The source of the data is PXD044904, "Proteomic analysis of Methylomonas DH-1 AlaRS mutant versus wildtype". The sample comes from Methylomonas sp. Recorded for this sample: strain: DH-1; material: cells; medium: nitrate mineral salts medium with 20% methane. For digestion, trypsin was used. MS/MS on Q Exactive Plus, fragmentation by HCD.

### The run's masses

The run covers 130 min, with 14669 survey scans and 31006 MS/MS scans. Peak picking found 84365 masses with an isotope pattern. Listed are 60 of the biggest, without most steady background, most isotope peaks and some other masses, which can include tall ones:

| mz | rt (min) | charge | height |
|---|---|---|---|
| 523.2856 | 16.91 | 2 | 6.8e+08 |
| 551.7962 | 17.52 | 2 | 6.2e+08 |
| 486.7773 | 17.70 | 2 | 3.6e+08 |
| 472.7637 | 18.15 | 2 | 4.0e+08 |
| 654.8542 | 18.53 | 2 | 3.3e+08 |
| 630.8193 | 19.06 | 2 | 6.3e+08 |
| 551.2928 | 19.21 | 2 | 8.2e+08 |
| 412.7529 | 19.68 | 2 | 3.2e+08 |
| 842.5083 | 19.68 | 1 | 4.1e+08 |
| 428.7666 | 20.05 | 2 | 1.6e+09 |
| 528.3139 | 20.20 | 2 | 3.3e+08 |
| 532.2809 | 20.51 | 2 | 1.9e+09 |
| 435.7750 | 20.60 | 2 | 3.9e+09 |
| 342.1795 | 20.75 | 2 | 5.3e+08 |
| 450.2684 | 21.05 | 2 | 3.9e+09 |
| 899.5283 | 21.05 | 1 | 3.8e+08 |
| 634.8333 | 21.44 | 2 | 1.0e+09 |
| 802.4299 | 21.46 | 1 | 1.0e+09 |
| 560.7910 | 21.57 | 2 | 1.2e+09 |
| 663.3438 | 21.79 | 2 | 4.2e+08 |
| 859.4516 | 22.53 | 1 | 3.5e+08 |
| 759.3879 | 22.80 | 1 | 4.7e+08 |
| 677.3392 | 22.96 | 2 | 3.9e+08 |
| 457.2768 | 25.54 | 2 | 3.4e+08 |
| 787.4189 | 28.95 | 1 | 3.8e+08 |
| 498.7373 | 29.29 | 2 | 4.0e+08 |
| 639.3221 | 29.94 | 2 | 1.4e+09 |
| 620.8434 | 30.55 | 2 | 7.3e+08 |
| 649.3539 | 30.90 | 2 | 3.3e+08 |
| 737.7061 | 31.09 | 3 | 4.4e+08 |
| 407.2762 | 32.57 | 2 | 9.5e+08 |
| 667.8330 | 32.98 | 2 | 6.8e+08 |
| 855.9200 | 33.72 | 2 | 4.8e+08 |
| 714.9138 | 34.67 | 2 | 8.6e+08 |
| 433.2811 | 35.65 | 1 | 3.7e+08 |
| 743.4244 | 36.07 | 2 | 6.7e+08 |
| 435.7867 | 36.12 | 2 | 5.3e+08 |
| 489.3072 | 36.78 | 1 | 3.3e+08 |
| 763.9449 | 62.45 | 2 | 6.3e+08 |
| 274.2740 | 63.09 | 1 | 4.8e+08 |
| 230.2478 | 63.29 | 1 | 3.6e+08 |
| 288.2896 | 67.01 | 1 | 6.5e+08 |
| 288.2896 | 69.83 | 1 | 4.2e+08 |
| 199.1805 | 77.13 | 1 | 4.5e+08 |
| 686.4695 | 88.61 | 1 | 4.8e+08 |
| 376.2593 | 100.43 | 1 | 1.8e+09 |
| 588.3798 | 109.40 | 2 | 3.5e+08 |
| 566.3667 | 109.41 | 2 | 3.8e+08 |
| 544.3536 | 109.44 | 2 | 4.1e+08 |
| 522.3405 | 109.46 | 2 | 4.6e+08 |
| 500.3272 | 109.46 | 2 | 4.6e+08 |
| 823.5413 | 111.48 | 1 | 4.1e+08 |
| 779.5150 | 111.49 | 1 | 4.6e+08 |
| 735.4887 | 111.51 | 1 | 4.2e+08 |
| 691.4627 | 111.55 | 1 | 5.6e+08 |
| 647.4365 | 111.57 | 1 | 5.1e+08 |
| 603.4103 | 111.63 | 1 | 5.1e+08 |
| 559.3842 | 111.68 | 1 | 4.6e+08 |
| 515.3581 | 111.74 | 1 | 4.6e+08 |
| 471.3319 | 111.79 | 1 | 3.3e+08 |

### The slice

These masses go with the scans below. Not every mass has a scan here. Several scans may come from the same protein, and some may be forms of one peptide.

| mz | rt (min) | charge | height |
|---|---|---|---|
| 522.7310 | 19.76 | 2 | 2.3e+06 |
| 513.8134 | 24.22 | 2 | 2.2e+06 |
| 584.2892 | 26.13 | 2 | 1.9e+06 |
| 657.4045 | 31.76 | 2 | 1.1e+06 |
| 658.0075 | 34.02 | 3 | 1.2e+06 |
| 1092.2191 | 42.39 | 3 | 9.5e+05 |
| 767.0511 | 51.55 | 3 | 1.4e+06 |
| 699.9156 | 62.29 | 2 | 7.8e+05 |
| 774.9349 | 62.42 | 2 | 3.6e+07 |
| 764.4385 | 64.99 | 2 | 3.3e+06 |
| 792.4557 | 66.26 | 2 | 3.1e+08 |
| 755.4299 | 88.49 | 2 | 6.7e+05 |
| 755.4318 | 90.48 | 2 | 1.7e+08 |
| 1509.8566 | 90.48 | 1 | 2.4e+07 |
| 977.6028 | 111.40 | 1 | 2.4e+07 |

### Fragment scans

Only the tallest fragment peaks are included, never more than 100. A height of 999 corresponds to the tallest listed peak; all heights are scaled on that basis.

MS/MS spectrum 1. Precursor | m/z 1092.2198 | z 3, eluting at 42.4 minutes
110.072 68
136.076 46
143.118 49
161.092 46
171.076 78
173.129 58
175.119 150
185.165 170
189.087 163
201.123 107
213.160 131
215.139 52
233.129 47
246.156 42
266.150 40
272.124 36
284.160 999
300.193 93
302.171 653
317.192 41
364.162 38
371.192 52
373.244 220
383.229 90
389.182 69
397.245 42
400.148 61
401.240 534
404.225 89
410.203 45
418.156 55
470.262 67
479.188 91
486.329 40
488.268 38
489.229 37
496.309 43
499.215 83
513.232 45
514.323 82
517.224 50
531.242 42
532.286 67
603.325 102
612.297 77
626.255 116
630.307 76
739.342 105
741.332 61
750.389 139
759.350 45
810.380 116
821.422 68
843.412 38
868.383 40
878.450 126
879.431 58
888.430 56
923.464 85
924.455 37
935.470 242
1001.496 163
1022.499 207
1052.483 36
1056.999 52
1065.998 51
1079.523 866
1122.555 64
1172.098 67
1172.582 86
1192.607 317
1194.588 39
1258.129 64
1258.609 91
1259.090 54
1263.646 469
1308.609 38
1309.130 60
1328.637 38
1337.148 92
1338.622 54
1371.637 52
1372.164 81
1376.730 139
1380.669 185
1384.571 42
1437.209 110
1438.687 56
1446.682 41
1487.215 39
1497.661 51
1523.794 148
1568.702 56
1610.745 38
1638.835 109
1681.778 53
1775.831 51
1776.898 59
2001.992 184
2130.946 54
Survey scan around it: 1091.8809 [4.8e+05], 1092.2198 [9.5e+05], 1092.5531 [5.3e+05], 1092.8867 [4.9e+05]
Plausible peptides:
1. TSLVISGTGDVIEPEHDFIAIGSGGAFAQSAAR via the M+1 peak (prob. 99%)
Explained peaks: 284.160 (b3-H2O), 1079.523 (y12), 302.171 (b3), 401.240 (b4), 1263.646 (y14), 1192.607 (y13), 935.470 (y10), 373.244 (a4), 1022.499 (y11), 1380.669 (y28(2+)), 2001.992 (y20), 185.165 (internal-LV-CO), 189.087 (b2), 1001.496 (y20(2+)), 175.119 (y1), 1523.794 (y16), 750.389 (y7), 1376.730 (y15), 213.160 (internal-LV), 878.450 (y9), 626.255 (internal-PEHDF), 1437.209 (y29(2+)), 1638.835 (y17), 201.123 (internal-SL), 739.342 (internal-PEHDFI), 603.325 (y6), 300.193 (internal-SLV), 1337.148 (y27(2+)), 479.188 (internal-PEHD), 383.229 (b4-H2O), 404.225 (y4), 514.323 (b5), 1372.164 (y28-NH3(2+)), 171.076 (b2-H2O), 110.072 (H immonium), 821.422 (y8), 1172.098 (y23(2+)), 532.286 (y5), 1258.129 (y25(2+)), 1122.555 (y22(2+)), 173.129 (internal-SL-CO), 879.431 (y18-H2O(2+)), 1056.999 (y21-H2O(2+)), 161.092 (a2), 496.309 (b5-H2O), 246.156 (y2), 317.192 (y3), 486.329 (a5), 364.162 (internal-PEH), 1328.637 (y27-NH3(2+)), 272.124 (internal-GDV)

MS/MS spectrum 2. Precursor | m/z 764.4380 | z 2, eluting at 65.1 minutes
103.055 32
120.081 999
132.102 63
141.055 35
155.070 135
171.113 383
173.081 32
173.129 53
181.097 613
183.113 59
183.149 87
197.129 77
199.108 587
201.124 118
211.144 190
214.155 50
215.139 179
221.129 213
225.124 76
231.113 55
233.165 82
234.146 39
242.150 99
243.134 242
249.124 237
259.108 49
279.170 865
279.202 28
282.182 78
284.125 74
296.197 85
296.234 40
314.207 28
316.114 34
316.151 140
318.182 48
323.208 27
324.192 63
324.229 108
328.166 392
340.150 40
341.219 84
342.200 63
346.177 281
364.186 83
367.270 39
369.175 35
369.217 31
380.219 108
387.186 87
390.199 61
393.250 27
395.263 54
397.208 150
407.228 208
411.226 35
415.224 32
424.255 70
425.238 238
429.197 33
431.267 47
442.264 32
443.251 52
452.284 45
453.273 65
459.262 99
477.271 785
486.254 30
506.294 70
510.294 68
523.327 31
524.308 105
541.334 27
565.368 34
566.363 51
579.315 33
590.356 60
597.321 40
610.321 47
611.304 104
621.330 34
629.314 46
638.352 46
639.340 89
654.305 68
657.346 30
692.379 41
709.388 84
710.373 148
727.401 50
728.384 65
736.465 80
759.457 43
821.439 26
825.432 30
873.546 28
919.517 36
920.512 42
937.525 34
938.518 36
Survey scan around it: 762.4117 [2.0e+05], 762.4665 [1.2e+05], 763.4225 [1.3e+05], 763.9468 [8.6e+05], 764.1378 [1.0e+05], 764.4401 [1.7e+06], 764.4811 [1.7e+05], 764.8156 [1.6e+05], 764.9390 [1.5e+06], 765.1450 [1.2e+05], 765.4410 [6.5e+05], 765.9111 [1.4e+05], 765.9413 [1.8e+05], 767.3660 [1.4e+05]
Plausible peptides:
1. Q[+0.9840]LVTVDAPLIPTFI (prob. 50%)
2. QLVTVDAPLIPTFI via the M+1 peak (prob. 10%)
3. anything else (prob. 40%)
Deamidation and a 13C precursor both add about 1 Da.
Explained peaks for the leading candidate: 120.081 (F immonium), 279.170 (y2), 477.271 (y4), 328.166 (internal-PTF-H2O), 346.177 (internal-PTF), 243.134 (b2), 425.238 (b4-H2O), 215.139 (a2), 397.208 (internal-DAPL), 710.373 (b7-H2O), 316.151 (internal-TVD), 380.219 (y3), 324.229 (internal-PLI), 524.308 (b5-H2O), 459.262 (y4-H2O), 639.340 (b6-H2O), 387.186 (internal-TVDA), 282.182 (internal-APL), 225.124 (b2-H2O), 284.125 (internal-DAP), 728.384 (b7), 342.200 (b3), 132.102 (y1), 324.192 (b3-H2O), 590.356 (y5), 395.263 (internal-APLI), 443.251 (b4), 920.512 (b9-H2O), 938.518 (b9), 825.432 (b8), 657.346 (b6), 314.207 (a3)

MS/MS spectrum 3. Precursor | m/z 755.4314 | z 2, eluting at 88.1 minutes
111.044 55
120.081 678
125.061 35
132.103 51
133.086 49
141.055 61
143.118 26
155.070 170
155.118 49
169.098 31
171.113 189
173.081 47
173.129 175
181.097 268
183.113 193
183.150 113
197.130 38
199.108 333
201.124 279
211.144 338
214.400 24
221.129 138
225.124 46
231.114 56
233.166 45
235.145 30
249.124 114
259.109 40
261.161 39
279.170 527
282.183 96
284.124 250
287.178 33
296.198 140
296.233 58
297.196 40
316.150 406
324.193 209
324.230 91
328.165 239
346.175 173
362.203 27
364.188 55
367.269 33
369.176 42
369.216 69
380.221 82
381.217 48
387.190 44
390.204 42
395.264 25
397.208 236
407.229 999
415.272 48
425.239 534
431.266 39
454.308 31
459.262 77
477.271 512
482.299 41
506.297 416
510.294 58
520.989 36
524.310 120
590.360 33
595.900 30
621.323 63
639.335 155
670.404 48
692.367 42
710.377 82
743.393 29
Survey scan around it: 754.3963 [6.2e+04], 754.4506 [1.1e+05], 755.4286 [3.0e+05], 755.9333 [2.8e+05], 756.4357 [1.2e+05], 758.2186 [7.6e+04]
Plausible peptides:
1. [-17.0265]-QLVTVDAPLIPTFI (prob. 99%)
Explained peaks: 407.229 (b4-H2O), 120.081 (F immonium), 425.239 (b4), 279.170 (y2), 477.271 (y4), 506.297 (b5-H2O), 316.150 (internal-TVD), 211.144 (internal-PL), 199.108 (internal-PT), 201.124 (internal-VT), 181.097 (internal-PT-H2O), 284.124 (internal-DAP), 328.165 (internal-PTF-H2O), 397.208 (internal-DAPL), 324.193 (b3), 183.113 (internal-VT-H2O), 171.113 (internal-PT-CO), 173.129 (internal-VT-CO), 346.175 (internal-PTF), 639.335 (b6), 296.198 (a3), 221.129 (internal-TF-CO), 524.310 (b5), 249.124 (internal-TF), 183.150 (internal-PL-CO), 282.183 (internal-APL), 324.230 (internal-PLI), 380.221 (y3), 710.377 (b7), 459.262 (y4-H2O), 621.323 (b6-H2O), 231.114 (internal-TF-H2O), 132.103 (y1), 225.124 (b2), 387.190 (internal-TVDA), 692.367 (b7-H2O), 261.161 (y2-H2O), 197.130 (a2), 590.360 (y5), 169.098 (internal-AP), 362.203 (y3-H2O), 395.264 (internal-APLI)

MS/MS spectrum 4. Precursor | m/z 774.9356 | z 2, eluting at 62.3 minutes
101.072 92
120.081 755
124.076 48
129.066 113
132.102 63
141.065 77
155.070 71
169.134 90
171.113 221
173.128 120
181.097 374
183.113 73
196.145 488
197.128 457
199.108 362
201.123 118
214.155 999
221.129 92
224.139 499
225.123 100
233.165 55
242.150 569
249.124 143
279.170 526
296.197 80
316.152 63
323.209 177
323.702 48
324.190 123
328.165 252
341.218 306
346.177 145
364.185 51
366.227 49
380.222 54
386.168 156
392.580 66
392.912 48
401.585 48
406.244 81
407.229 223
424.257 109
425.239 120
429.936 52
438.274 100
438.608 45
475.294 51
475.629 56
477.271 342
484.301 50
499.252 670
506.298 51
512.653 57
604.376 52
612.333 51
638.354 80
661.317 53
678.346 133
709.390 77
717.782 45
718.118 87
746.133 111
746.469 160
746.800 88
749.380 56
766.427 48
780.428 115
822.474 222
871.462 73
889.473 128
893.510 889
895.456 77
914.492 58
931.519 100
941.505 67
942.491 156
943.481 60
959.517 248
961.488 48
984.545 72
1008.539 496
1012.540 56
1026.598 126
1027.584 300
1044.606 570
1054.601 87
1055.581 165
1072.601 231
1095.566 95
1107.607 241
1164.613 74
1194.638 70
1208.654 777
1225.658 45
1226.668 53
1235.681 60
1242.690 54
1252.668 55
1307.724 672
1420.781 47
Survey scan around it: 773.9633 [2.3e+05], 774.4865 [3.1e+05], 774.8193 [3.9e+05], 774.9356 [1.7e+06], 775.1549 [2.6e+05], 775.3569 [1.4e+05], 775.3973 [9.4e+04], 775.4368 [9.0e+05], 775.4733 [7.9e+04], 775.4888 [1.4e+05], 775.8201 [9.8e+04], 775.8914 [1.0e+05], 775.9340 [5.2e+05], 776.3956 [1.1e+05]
Relative to scan 3, this peptide measures about 39.01 Da heavier. Recurring here: scan 3's y1, y2, y3 and y4. Shifted by that mass: that scan's b6 to 678.346, b7 to 749.380.
Plausible peptides:
1. QLVTVDAPLIPTFI + a sodium ion in place of a proton (+21.982 Da) (site open) (prob. 90%)
Explained peaks: 214.155 (a2), 1208.654 (y11), 120.081 (F immonium), 1307.724 (y12), 1044.606 (a10), 242.150 (b2), 279.170 (y2), 224.139 (b2-H2O), 1008.539 (y9), 181.097 (internal-PT-H2O), 199.108 (internal-PT), 477.271 (y4), 341.218 (b3), 328.165 (internal-PTF-H2O), 959.517 (b9), 1107.607 (y10), 1072.601 (b10), 171.113 (internal-PT-CO), 323.209 (b3-H2O), 1055.581 (b10-NH3), 942.491 (b9-NH3), 346.177 (internal-PTF), 249.124 (internal-TF), 678.346 (b6), 324.190 (b3-NH3), 173.128 (internal-VT-CO), 425.239 (b4-NH3), 201.123 (internal-VT), 424.257 (b4-H2O), 225.123 (b2-NH3), 931.519 (a9), 221.129 (internal-TF-CO), 101.072 (a1), 1054.601 (b10-H2O), 183.113 (internal-VT-H2O), 941.505 (b9-H2O), 132.102 (y1), 749.380 (b7), 380.222 (y3), 661.317 (b6-NH3), 766.427 (prec-NH3(2+))

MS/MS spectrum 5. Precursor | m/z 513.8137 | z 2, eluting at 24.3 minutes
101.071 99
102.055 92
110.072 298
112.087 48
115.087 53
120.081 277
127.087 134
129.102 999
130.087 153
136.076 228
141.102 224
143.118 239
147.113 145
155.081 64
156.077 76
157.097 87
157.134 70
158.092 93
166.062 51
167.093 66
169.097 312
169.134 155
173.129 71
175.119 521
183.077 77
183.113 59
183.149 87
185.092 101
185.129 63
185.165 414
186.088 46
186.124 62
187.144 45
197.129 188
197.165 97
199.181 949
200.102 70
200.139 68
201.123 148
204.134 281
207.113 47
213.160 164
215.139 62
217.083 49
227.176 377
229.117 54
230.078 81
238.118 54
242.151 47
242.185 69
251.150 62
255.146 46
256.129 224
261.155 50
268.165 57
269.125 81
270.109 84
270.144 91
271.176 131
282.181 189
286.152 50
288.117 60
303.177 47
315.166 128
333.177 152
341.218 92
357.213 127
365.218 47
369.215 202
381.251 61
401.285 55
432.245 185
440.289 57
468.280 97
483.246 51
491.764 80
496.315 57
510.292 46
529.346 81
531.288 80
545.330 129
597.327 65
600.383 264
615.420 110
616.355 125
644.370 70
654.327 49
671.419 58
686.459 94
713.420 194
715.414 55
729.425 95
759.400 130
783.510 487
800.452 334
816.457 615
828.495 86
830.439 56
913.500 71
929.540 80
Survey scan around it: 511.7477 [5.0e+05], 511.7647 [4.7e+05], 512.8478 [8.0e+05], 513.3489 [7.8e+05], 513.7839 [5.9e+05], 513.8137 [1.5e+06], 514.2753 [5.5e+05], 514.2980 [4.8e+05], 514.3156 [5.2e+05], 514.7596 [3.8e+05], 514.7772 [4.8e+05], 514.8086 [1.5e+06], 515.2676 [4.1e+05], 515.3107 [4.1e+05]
Plausible peptides:
1. IISPALVEGK (prob. 99%)
Explained peaks: 129.102 (y1-H2O), 199.181 (a2), 227.176 (b2), 800.452 (y8), 204.134 (y2), 256.129 (internal-SPA), 369.215 (internal-ISPA), 713.420 (y7), 282.181 (internal-PAL), 432.245 (y4), 130.087 (y1-NH3), 333.177 (y3), 147.113 (y1), 545.330 (y5), 315.166 (y3-H2O), 357.213 (y7(2+)), 102.055 (E immonium), 186.124 (y2-H2O), 381.251 (internal-PALV), 238.118 (internal-SPA-H2O), 510.292 (internal-PALVE)
Probably mixed in: KIPATILLR, charge 2, m/z 512.85; its peaks: 175.119 (y1), 242.185 (b2), 401.285 (y3), 615.420 (y5), 686.459 (y6), 783.510 (y7)

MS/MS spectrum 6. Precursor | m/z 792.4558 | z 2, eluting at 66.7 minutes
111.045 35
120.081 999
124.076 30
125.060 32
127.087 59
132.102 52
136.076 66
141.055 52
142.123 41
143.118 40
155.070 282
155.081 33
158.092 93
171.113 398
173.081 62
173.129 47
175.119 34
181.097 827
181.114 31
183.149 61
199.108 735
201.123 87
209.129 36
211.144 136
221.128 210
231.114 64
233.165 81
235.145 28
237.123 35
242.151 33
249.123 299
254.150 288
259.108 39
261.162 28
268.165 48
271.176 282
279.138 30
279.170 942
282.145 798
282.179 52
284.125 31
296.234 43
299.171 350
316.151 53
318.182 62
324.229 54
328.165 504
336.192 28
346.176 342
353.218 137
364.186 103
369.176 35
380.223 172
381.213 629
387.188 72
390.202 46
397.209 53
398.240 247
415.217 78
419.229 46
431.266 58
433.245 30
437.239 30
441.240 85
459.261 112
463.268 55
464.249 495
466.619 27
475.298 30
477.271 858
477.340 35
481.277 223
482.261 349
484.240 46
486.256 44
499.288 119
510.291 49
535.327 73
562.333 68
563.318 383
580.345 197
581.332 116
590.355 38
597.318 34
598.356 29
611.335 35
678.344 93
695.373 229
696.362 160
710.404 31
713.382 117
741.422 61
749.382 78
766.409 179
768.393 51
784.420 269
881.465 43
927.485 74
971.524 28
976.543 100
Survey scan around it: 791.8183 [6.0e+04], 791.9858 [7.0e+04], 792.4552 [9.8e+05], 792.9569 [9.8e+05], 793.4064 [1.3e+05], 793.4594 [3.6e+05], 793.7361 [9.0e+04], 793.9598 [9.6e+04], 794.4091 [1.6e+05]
Compared with scan 4, this peptide measures about 35.04 Da heavier. The peaks in common include scan 4's y1, y2 and y4. Shifted by that mass: scan 4's b6 to 713.382, b7 to 784.420.
Plausible peptides:
1. [+57.0215]-QLVTVDAPLIPTFI (prob. 75%)
2. anything else (prob. 25%)
Explained peaks: 120.081 (F immonium), 279.170 (y2), 477.271 (y4), 181.097 (internal-PT-H2O), 282.145 (b2-NH3), 199.108 (internal-PT), 381.213 (b3-NH3), 328.165 (internal-PTF-H2O), 171.113 (internal-PT-CO), 299.171 (b2), 482.261 (b4-NH3), 346.176 (internal-PTF), 249.123 (internal-TF), 271.176 (a2), 784.420 (b7), 398.240 (b3), 695.373 (b6-H2O), 481.277 (b4-H2O), 221.128 (internal-TF-CO), 580.345 (b5-H2O), 766.409 (b7-H2O), 696.362 (b6-NH3), 211.144 (internal-PL), 499.288 (b4), 713.382 (b6), 581.332 (b5-NH3), 459.261 (y4-H2O), 976.543 (b9-H2O), 158.092 (a1), 201.123 (internal-VT), 415.217 (internal-VTVD), 387.188 (internal-TVDA), 231.114 (internal-TF-H2O), 183.149 (internal-PL-CO), 324.229 (internal-PLI), 316.151 (internal-TVD), 397.209 (internal-DAPL), 282.179 (internal-APL), 132.102 (y1), 173.129 (internal-VT-CO), 881.465 (b8), 590.355 (y5), 284.125 (internal-DAP), 598.356 (b5), 261.162 (y2-H2O)

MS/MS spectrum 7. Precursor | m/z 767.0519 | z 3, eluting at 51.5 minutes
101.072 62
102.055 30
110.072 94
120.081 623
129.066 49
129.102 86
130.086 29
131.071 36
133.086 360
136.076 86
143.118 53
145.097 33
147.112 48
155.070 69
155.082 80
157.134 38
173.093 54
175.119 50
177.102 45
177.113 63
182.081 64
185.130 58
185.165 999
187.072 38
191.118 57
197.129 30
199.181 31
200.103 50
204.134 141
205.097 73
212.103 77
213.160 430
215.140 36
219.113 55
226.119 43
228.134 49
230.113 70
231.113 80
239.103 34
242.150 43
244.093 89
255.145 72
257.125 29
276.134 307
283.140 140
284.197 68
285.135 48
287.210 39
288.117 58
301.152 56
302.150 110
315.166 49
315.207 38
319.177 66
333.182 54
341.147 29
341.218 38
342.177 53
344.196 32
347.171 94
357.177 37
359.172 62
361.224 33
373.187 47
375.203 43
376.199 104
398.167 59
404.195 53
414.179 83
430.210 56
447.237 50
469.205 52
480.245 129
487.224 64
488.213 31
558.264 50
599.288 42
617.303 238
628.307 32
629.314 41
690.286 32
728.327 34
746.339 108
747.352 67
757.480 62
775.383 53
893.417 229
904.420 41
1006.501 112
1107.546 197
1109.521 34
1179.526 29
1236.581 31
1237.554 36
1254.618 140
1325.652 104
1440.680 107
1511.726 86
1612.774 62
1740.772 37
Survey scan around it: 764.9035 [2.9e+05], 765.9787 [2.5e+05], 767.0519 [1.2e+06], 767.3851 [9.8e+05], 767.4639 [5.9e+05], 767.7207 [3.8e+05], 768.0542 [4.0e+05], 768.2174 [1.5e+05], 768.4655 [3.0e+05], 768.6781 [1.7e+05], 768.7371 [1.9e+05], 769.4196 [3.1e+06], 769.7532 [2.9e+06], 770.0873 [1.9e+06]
Plausible peptides:
1. VIAGFAGATADAFTLFEHFEGK (prob. 99%)
Explained peaks: 185.165 (a2), 120.081 (F immonium), 213.160 (b2), 276.134 (internal-AGF), 617.303 (y5), 893.417 (y7), 1107.546 (y9), 204.134 (y2), 1254.618 (y10), 480.245 (y4), 1006.501 (y8), 1440.680 (y12), 1325.652 (y11), 347.171 (internal-AGFA), 110.072 (H immonium), 129.102 (y1-H2O), 1511.726 (y13), 414.179 (internal-FEH), 155.082 (internal-AT-H2O), 212.103 (internal-GAT-H2O), 205.097 (internal-GF), 230.113 (internal-GAT), 284.197 (b3), 747.352 (y13-H2O(2+)), 1612.774 (y14), 101.072 (internal-AG-CO), 288.117 (internal-TAD), 185.130 (internal-IA), 191.118 (internal-FA-CO), 301.152 (internal-AGAT), 219.113 (internal-FA), 173.093 (internal-AT), 200.103 (internal-AGA), 129.066 (internal-AG), 315.166 (y3-H2O), 147.112 (y1), 285.135 (internal-HF), 177.102 (internal-GF-CO), 242.150 (internal-IAG), 599.288 (y5-H2O), 187.072 (internal-AD), 341.218 (b4), 157.134 (internal-IA-CO), 215.140 (internal-TL), 145.097 (internal-AT-CO), 197.129 (internal-TL-H2O), 102.055 (E immonium), 130.086 (y1-NH3)

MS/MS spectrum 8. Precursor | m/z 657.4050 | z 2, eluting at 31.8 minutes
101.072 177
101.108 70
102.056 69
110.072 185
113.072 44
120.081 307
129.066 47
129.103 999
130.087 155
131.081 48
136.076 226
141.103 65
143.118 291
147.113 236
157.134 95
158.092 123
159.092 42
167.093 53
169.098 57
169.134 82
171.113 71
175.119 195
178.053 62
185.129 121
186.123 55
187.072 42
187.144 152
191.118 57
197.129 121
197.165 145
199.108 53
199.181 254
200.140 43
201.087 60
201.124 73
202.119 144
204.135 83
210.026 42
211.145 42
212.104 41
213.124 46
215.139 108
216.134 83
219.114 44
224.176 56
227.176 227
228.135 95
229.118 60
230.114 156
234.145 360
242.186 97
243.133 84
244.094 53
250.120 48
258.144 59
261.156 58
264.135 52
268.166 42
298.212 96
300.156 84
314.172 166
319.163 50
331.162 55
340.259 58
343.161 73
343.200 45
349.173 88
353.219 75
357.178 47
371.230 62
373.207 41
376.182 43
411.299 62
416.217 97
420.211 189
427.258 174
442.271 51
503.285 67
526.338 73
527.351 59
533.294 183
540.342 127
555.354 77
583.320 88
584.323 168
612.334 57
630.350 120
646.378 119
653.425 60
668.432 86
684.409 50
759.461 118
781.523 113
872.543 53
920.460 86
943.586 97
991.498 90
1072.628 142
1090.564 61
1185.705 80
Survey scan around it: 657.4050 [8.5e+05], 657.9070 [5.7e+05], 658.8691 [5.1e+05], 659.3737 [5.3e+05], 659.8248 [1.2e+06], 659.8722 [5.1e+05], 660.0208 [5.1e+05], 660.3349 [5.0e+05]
Plausible peptides:
1. KLEALLIIADSK (prob. 99%)
Explained peaks: 129.103 (y1-H2O), 234.145 (y2), 147.113 (y1), 420.211 (y4), 533.294 (y5), 427.258 (internal-LEAL), 314.172 (internal-LEA), 130.087 (y1-NH3), 1072.628 (y10), 646.378 (y6), 759.461 (y7), 781.523 (b7), 943.586 (y9), 242.186 (b2), 298.212 (internal-ALL), 349.173 (y3), 668.432 (b6), 300.156 (internal-IAD), 216.134 (y2-H2O), 1185.705 (y11), 555.354 (b5), 353.219 (b3-H2O), 101.108 (a1), 102.056 (E immonium), 411.299 (internal-ALLI), 371.230 (b3), 340.259 (internal-LLI), 224.176 (b2-H2O), 331.162 (y3-H2O), 872.543 (y8), 442.271 (b4)

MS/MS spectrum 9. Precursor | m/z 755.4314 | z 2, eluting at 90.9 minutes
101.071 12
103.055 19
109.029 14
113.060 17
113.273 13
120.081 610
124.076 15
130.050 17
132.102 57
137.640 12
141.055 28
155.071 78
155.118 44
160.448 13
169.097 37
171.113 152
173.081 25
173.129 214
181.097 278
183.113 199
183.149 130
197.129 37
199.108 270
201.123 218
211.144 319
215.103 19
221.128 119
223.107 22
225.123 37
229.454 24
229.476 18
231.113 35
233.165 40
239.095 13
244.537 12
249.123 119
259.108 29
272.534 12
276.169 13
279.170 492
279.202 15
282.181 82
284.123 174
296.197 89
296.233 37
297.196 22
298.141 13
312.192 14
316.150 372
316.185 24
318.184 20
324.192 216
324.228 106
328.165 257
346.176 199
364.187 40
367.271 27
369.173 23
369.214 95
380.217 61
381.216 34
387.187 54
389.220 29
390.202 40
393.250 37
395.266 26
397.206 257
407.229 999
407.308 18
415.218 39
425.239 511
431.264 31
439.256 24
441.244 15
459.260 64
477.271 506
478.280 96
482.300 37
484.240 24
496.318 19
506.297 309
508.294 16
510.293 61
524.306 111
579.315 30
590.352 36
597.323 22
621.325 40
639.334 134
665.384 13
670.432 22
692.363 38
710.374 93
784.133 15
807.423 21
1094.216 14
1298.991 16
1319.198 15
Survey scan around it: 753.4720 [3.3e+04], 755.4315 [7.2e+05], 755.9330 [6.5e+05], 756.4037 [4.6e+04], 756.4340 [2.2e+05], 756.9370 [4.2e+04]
Same precursor as scan 3, but 3 min later. Recurring here: that scan's b5, b6, b7, y1, y2, y3, y4 and y5.
Plausible peptides:
1. [-17.0265]-QLVTVDAPLIPTFI (prob. 99%)
Explained peaks: 407.229 (b4-H2O), 120.081 (F immonium), 425.239 (b4), 477.271 (y4), 279.170 (y2), 316.150 (internal-TVD), 211.144 (internal-PL), 506.297 (b5-H2O), 181.097 (internal-PT-H2O), 199.108 (internal-PT), 397.206 (internal-DAPL), 328.165 (internal-PTF-H2O), 201.123 (internal-VT), 324.192 (b3), 173.129 (internal-VT-CO), 183.113 (internal-VT-H2O), 346.176 (internal-PTF), 284.123 (internal-DAP), 171.113 (internal-PT-CO), 639.334 (b6), 183.149 (internal-PL-CO), 221.128 (internal-TF-CO), 249.123 (internal-TF), 524.306 (b5), 324.228 (internal-PLI), 710.374 (b7), 296.197 (a3), 282.181 (internal-APL), 459.260 (y4-H2O), 380.217 (y3), 132.102 (y1), 387.187 (internal-TVDA), 621.325 (b6-H2O), 415.218 (internal-VTVD), 692.363 (b7-H2O), 197.129 (a2), 225.123 (b2), 169.097 (internal-AP), 590.352 (y5), 231.113 (internal-TF-H2O), 395.266 (internal-APLI), 807.423 (b8), 215.103 (internal-VD), 312.192 (internal-IPT), 298.141 (internal-TVD-H2O), 101.071 (Q immonium)

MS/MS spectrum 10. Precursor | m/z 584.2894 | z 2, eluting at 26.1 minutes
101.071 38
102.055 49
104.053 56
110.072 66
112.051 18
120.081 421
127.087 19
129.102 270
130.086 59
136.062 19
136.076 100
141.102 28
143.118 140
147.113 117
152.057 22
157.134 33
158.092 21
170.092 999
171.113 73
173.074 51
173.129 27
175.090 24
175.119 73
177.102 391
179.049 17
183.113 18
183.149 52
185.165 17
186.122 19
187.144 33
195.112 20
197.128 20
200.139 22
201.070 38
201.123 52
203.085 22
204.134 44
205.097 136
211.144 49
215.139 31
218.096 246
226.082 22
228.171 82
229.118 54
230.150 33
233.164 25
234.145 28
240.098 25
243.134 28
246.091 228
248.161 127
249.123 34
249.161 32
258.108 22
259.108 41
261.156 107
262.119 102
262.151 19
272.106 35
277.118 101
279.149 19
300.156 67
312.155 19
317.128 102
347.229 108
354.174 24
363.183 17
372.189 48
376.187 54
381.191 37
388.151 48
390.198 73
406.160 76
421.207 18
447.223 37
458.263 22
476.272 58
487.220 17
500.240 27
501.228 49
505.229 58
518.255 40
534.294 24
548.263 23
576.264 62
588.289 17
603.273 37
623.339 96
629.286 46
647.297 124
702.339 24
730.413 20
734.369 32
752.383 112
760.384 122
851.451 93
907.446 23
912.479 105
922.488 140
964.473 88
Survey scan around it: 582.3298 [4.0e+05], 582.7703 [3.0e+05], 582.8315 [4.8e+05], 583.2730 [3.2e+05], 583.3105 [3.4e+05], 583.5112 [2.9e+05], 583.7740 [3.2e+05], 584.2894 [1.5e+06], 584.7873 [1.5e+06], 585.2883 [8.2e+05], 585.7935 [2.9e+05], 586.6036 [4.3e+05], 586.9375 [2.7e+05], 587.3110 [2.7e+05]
Plausible peptides: none found

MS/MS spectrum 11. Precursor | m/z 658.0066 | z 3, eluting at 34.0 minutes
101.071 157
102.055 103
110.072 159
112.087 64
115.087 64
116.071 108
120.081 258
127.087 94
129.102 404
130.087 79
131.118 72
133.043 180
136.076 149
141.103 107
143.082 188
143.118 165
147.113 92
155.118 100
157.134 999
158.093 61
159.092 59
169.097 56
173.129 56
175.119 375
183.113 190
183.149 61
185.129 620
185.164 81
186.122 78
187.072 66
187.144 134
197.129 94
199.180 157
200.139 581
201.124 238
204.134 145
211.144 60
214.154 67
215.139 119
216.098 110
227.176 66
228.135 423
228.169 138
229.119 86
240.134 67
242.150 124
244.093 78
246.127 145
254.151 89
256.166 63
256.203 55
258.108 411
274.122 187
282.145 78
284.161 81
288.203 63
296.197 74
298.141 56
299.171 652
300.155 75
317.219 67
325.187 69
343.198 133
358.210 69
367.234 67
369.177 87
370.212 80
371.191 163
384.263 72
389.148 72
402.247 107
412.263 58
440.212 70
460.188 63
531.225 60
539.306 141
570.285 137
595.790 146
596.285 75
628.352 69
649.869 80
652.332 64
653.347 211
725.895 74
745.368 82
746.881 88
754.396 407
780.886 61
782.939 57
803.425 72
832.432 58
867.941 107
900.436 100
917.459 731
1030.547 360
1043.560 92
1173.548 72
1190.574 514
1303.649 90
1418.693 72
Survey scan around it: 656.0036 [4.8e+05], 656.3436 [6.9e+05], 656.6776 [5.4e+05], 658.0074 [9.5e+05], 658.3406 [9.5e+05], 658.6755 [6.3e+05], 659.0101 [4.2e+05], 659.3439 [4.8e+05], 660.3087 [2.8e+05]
Plausible peptides:
1. ALNIAADIC[+57.0215]IYTNHNLR (prob. 99%)
Explained peaks: 157.134 (a2), 917.459 (y7), 299.171 (b3), 185.129 (b2), 200.139 (internal-LN-CO), 1190.574 (y9), 228.135 (internal-LN), 258.108 (internal-AAD), 754.396 (y6), 175.119 (y1), 1030.547 (y8), 201.124 (internal-DI-CO), 653.347 (y5), 143.082 (internal-AA), 274.122 (internal-IC[+57.0215]), 133.043 (C(cam) immonium), 371.191 (internal-IAAD), 110.072 (H immonium), 136.076 (Y immonium), 595.790 (y9(2+)), 246.127 (internal-IC[+57.0215]-CO), 539.306 (y4), 216.098 (internal-TN), 402.247 (y3), 900.436 (y7-NH3), 1303.649 (y10), 229.119 (internal-DI), 745.368 (y12(2+)), 370.212 (internal-NIAA), 282.145 (b3-NH3), 300.155 (internal-ADI), 389.148 (internal-DIC[+57.0215]), 1173.548 (y9-NH3), 1418.693 (y11), 187.072 (internal-AD), 652.332 (y10(2+)), 112.087 (R-NH3 immonium), 115.087 (internal-AA-CO), 460.188 (internal-ADIC[+57.0215]), 288.203 (y2), 256.166 (internal-IAA), 780.886 (y13(2+)), 158.093 (y1-NH3)

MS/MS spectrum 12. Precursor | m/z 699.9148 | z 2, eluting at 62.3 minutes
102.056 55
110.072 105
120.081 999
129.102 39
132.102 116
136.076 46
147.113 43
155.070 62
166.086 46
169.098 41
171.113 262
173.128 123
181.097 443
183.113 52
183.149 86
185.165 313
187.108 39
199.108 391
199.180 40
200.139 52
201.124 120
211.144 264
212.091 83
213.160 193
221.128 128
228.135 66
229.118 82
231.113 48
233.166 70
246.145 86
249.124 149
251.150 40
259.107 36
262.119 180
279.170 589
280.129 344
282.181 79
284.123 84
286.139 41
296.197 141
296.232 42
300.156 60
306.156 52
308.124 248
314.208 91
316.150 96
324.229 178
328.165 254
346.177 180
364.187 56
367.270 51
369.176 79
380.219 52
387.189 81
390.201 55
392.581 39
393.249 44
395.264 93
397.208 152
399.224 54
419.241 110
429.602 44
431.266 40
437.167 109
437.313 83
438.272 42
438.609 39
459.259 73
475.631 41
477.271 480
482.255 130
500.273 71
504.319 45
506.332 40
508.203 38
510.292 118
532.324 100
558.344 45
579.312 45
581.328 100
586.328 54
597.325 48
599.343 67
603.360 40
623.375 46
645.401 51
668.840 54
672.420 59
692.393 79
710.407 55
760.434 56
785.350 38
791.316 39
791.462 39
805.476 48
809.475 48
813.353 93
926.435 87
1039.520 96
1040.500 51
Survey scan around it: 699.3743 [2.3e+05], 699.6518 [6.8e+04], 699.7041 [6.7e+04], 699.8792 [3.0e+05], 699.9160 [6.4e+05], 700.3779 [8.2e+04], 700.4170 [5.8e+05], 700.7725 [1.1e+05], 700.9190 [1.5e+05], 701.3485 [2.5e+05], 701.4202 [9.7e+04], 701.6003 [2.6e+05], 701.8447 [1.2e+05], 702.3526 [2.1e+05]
Against scan 3, the neutral mass is about 111.03 Da lighter. Shared peaks include scan 3's y1, y2, y3 and y4. Moved by the same mass: scan 3's b3 to 213.160 (b2 here), b4 to 314.208 (b3 here), b7 to 599.343 (b6 here).
Plausible peptides:
1. LVTVDAPLIPTFI (prob. 99%)
Explained peaks: 120.081 (F immonium), 279.170 (y2), 477.271 (y4), 185.165 (a2), 328.165 (internal-PTF-H2O), 213.160 (b2), 346.177 (internal-PTF), 324.229 (internal-PLI), 397.208 (internal-DAPL), 296.197 (b3-H2O), 510.292 (b5-H2O), 132.102 (y1), 581.328 (b6-H2O), 316.150 (internal-TVD), 395.264 (b4-H2O), 314.208 (b3), 284.123 (internal-DAP), 387.189 (internal-TVDA), 282.181 (internal-APL), 459.259 (y4-H2O), 599.343 (b6), 380.219 (y3), 809.475 (b8), 286.139 (internal-VDA), 791.462 (b8-H2O)

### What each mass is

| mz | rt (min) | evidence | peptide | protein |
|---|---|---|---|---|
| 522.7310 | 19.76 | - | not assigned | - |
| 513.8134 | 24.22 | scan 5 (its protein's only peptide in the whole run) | IISPALVEGK | Glycosyl transferase (A0AA91D8X6) (rests on one peptide) |
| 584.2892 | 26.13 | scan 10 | not assigned | - |
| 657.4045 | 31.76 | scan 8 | KLEALLIIADSK | hslV |
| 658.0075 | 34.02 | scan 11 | ALNIAADIC[+57.0215]IYTNHNLR | hslV |
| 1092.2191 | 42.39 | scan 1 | TSLVISGTGDVIEPEHDFIAIGSGGAFAQSAAR via the M+1 peak | hslV |
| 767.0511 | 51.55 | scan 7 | VIAGFAGATADAFTLFEHFEGK | hslV |
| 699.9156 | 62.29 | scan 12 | LVTVDAPLIPTFI | Methane monooxygenase/ammonia monooxygenase subunit B (A0A291IPR5) |
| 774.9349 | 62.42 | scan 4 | QLVTVDAPLIPTFI and a sodium ion in place of a proton (+21.982 Da), position not fixed by the fragments | Methane monooxygenase/ammonia monooxygenase subunit B (A0A291IPR5) |
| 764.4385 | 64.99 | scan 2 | Q[+0.9840]LVTVDAPLIPTFI (only a guess) | Methane monooxygenase/ammonia monooxygenase subunit B (A0A291IPR5), if the peptide is right |
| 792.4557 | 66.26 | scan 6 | [+57.0215]-QLVTVDAPLIPTFI (uncertain) | Methane monooxygenase/ammonia monooxygenase subunit B (A0A291IPR5), if the peptide is right |
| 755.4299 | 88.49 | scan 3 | [-17.0265]-QLVTVDAPLIPTFI | Methane monooxygenase/ammonia monooxygenase subunit B (A0A291IPR5) |
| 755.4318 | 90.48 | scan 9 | [-17.0265]-QLVTVDAPLIPTFI | Methane monooxygenase/ammonia monooxygenase subunit B (A0A291IPR5) |
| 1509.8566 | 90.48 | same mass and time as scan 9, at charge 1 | [-17.0265]-QLVTVDAPLIPTFI | Methane monooxygenase/ammonia monooxygenase subunit B (A0A291IPR5) |
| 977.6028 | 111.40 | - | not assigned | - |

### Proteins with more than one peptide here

- Scans 1, 7, 8 and 11: 4 peptides of ATP-dependent protease subunit HslV (hslV, A0A177NAD5, Methylomonas koyamae). These scans cover residues 48-69, 96-140 and 157-173 of its 187 residues.
- Scans 3, 4, 9 and 12: 2 peptides of Methane monooxygenase/ammonia monooxygenase subunit B (A1356_09490, A0A291IPR5, Methylomonas koyamae). These scans cover residues 401-414 of its 414 residues. Scans 2 and 6 may belong here too.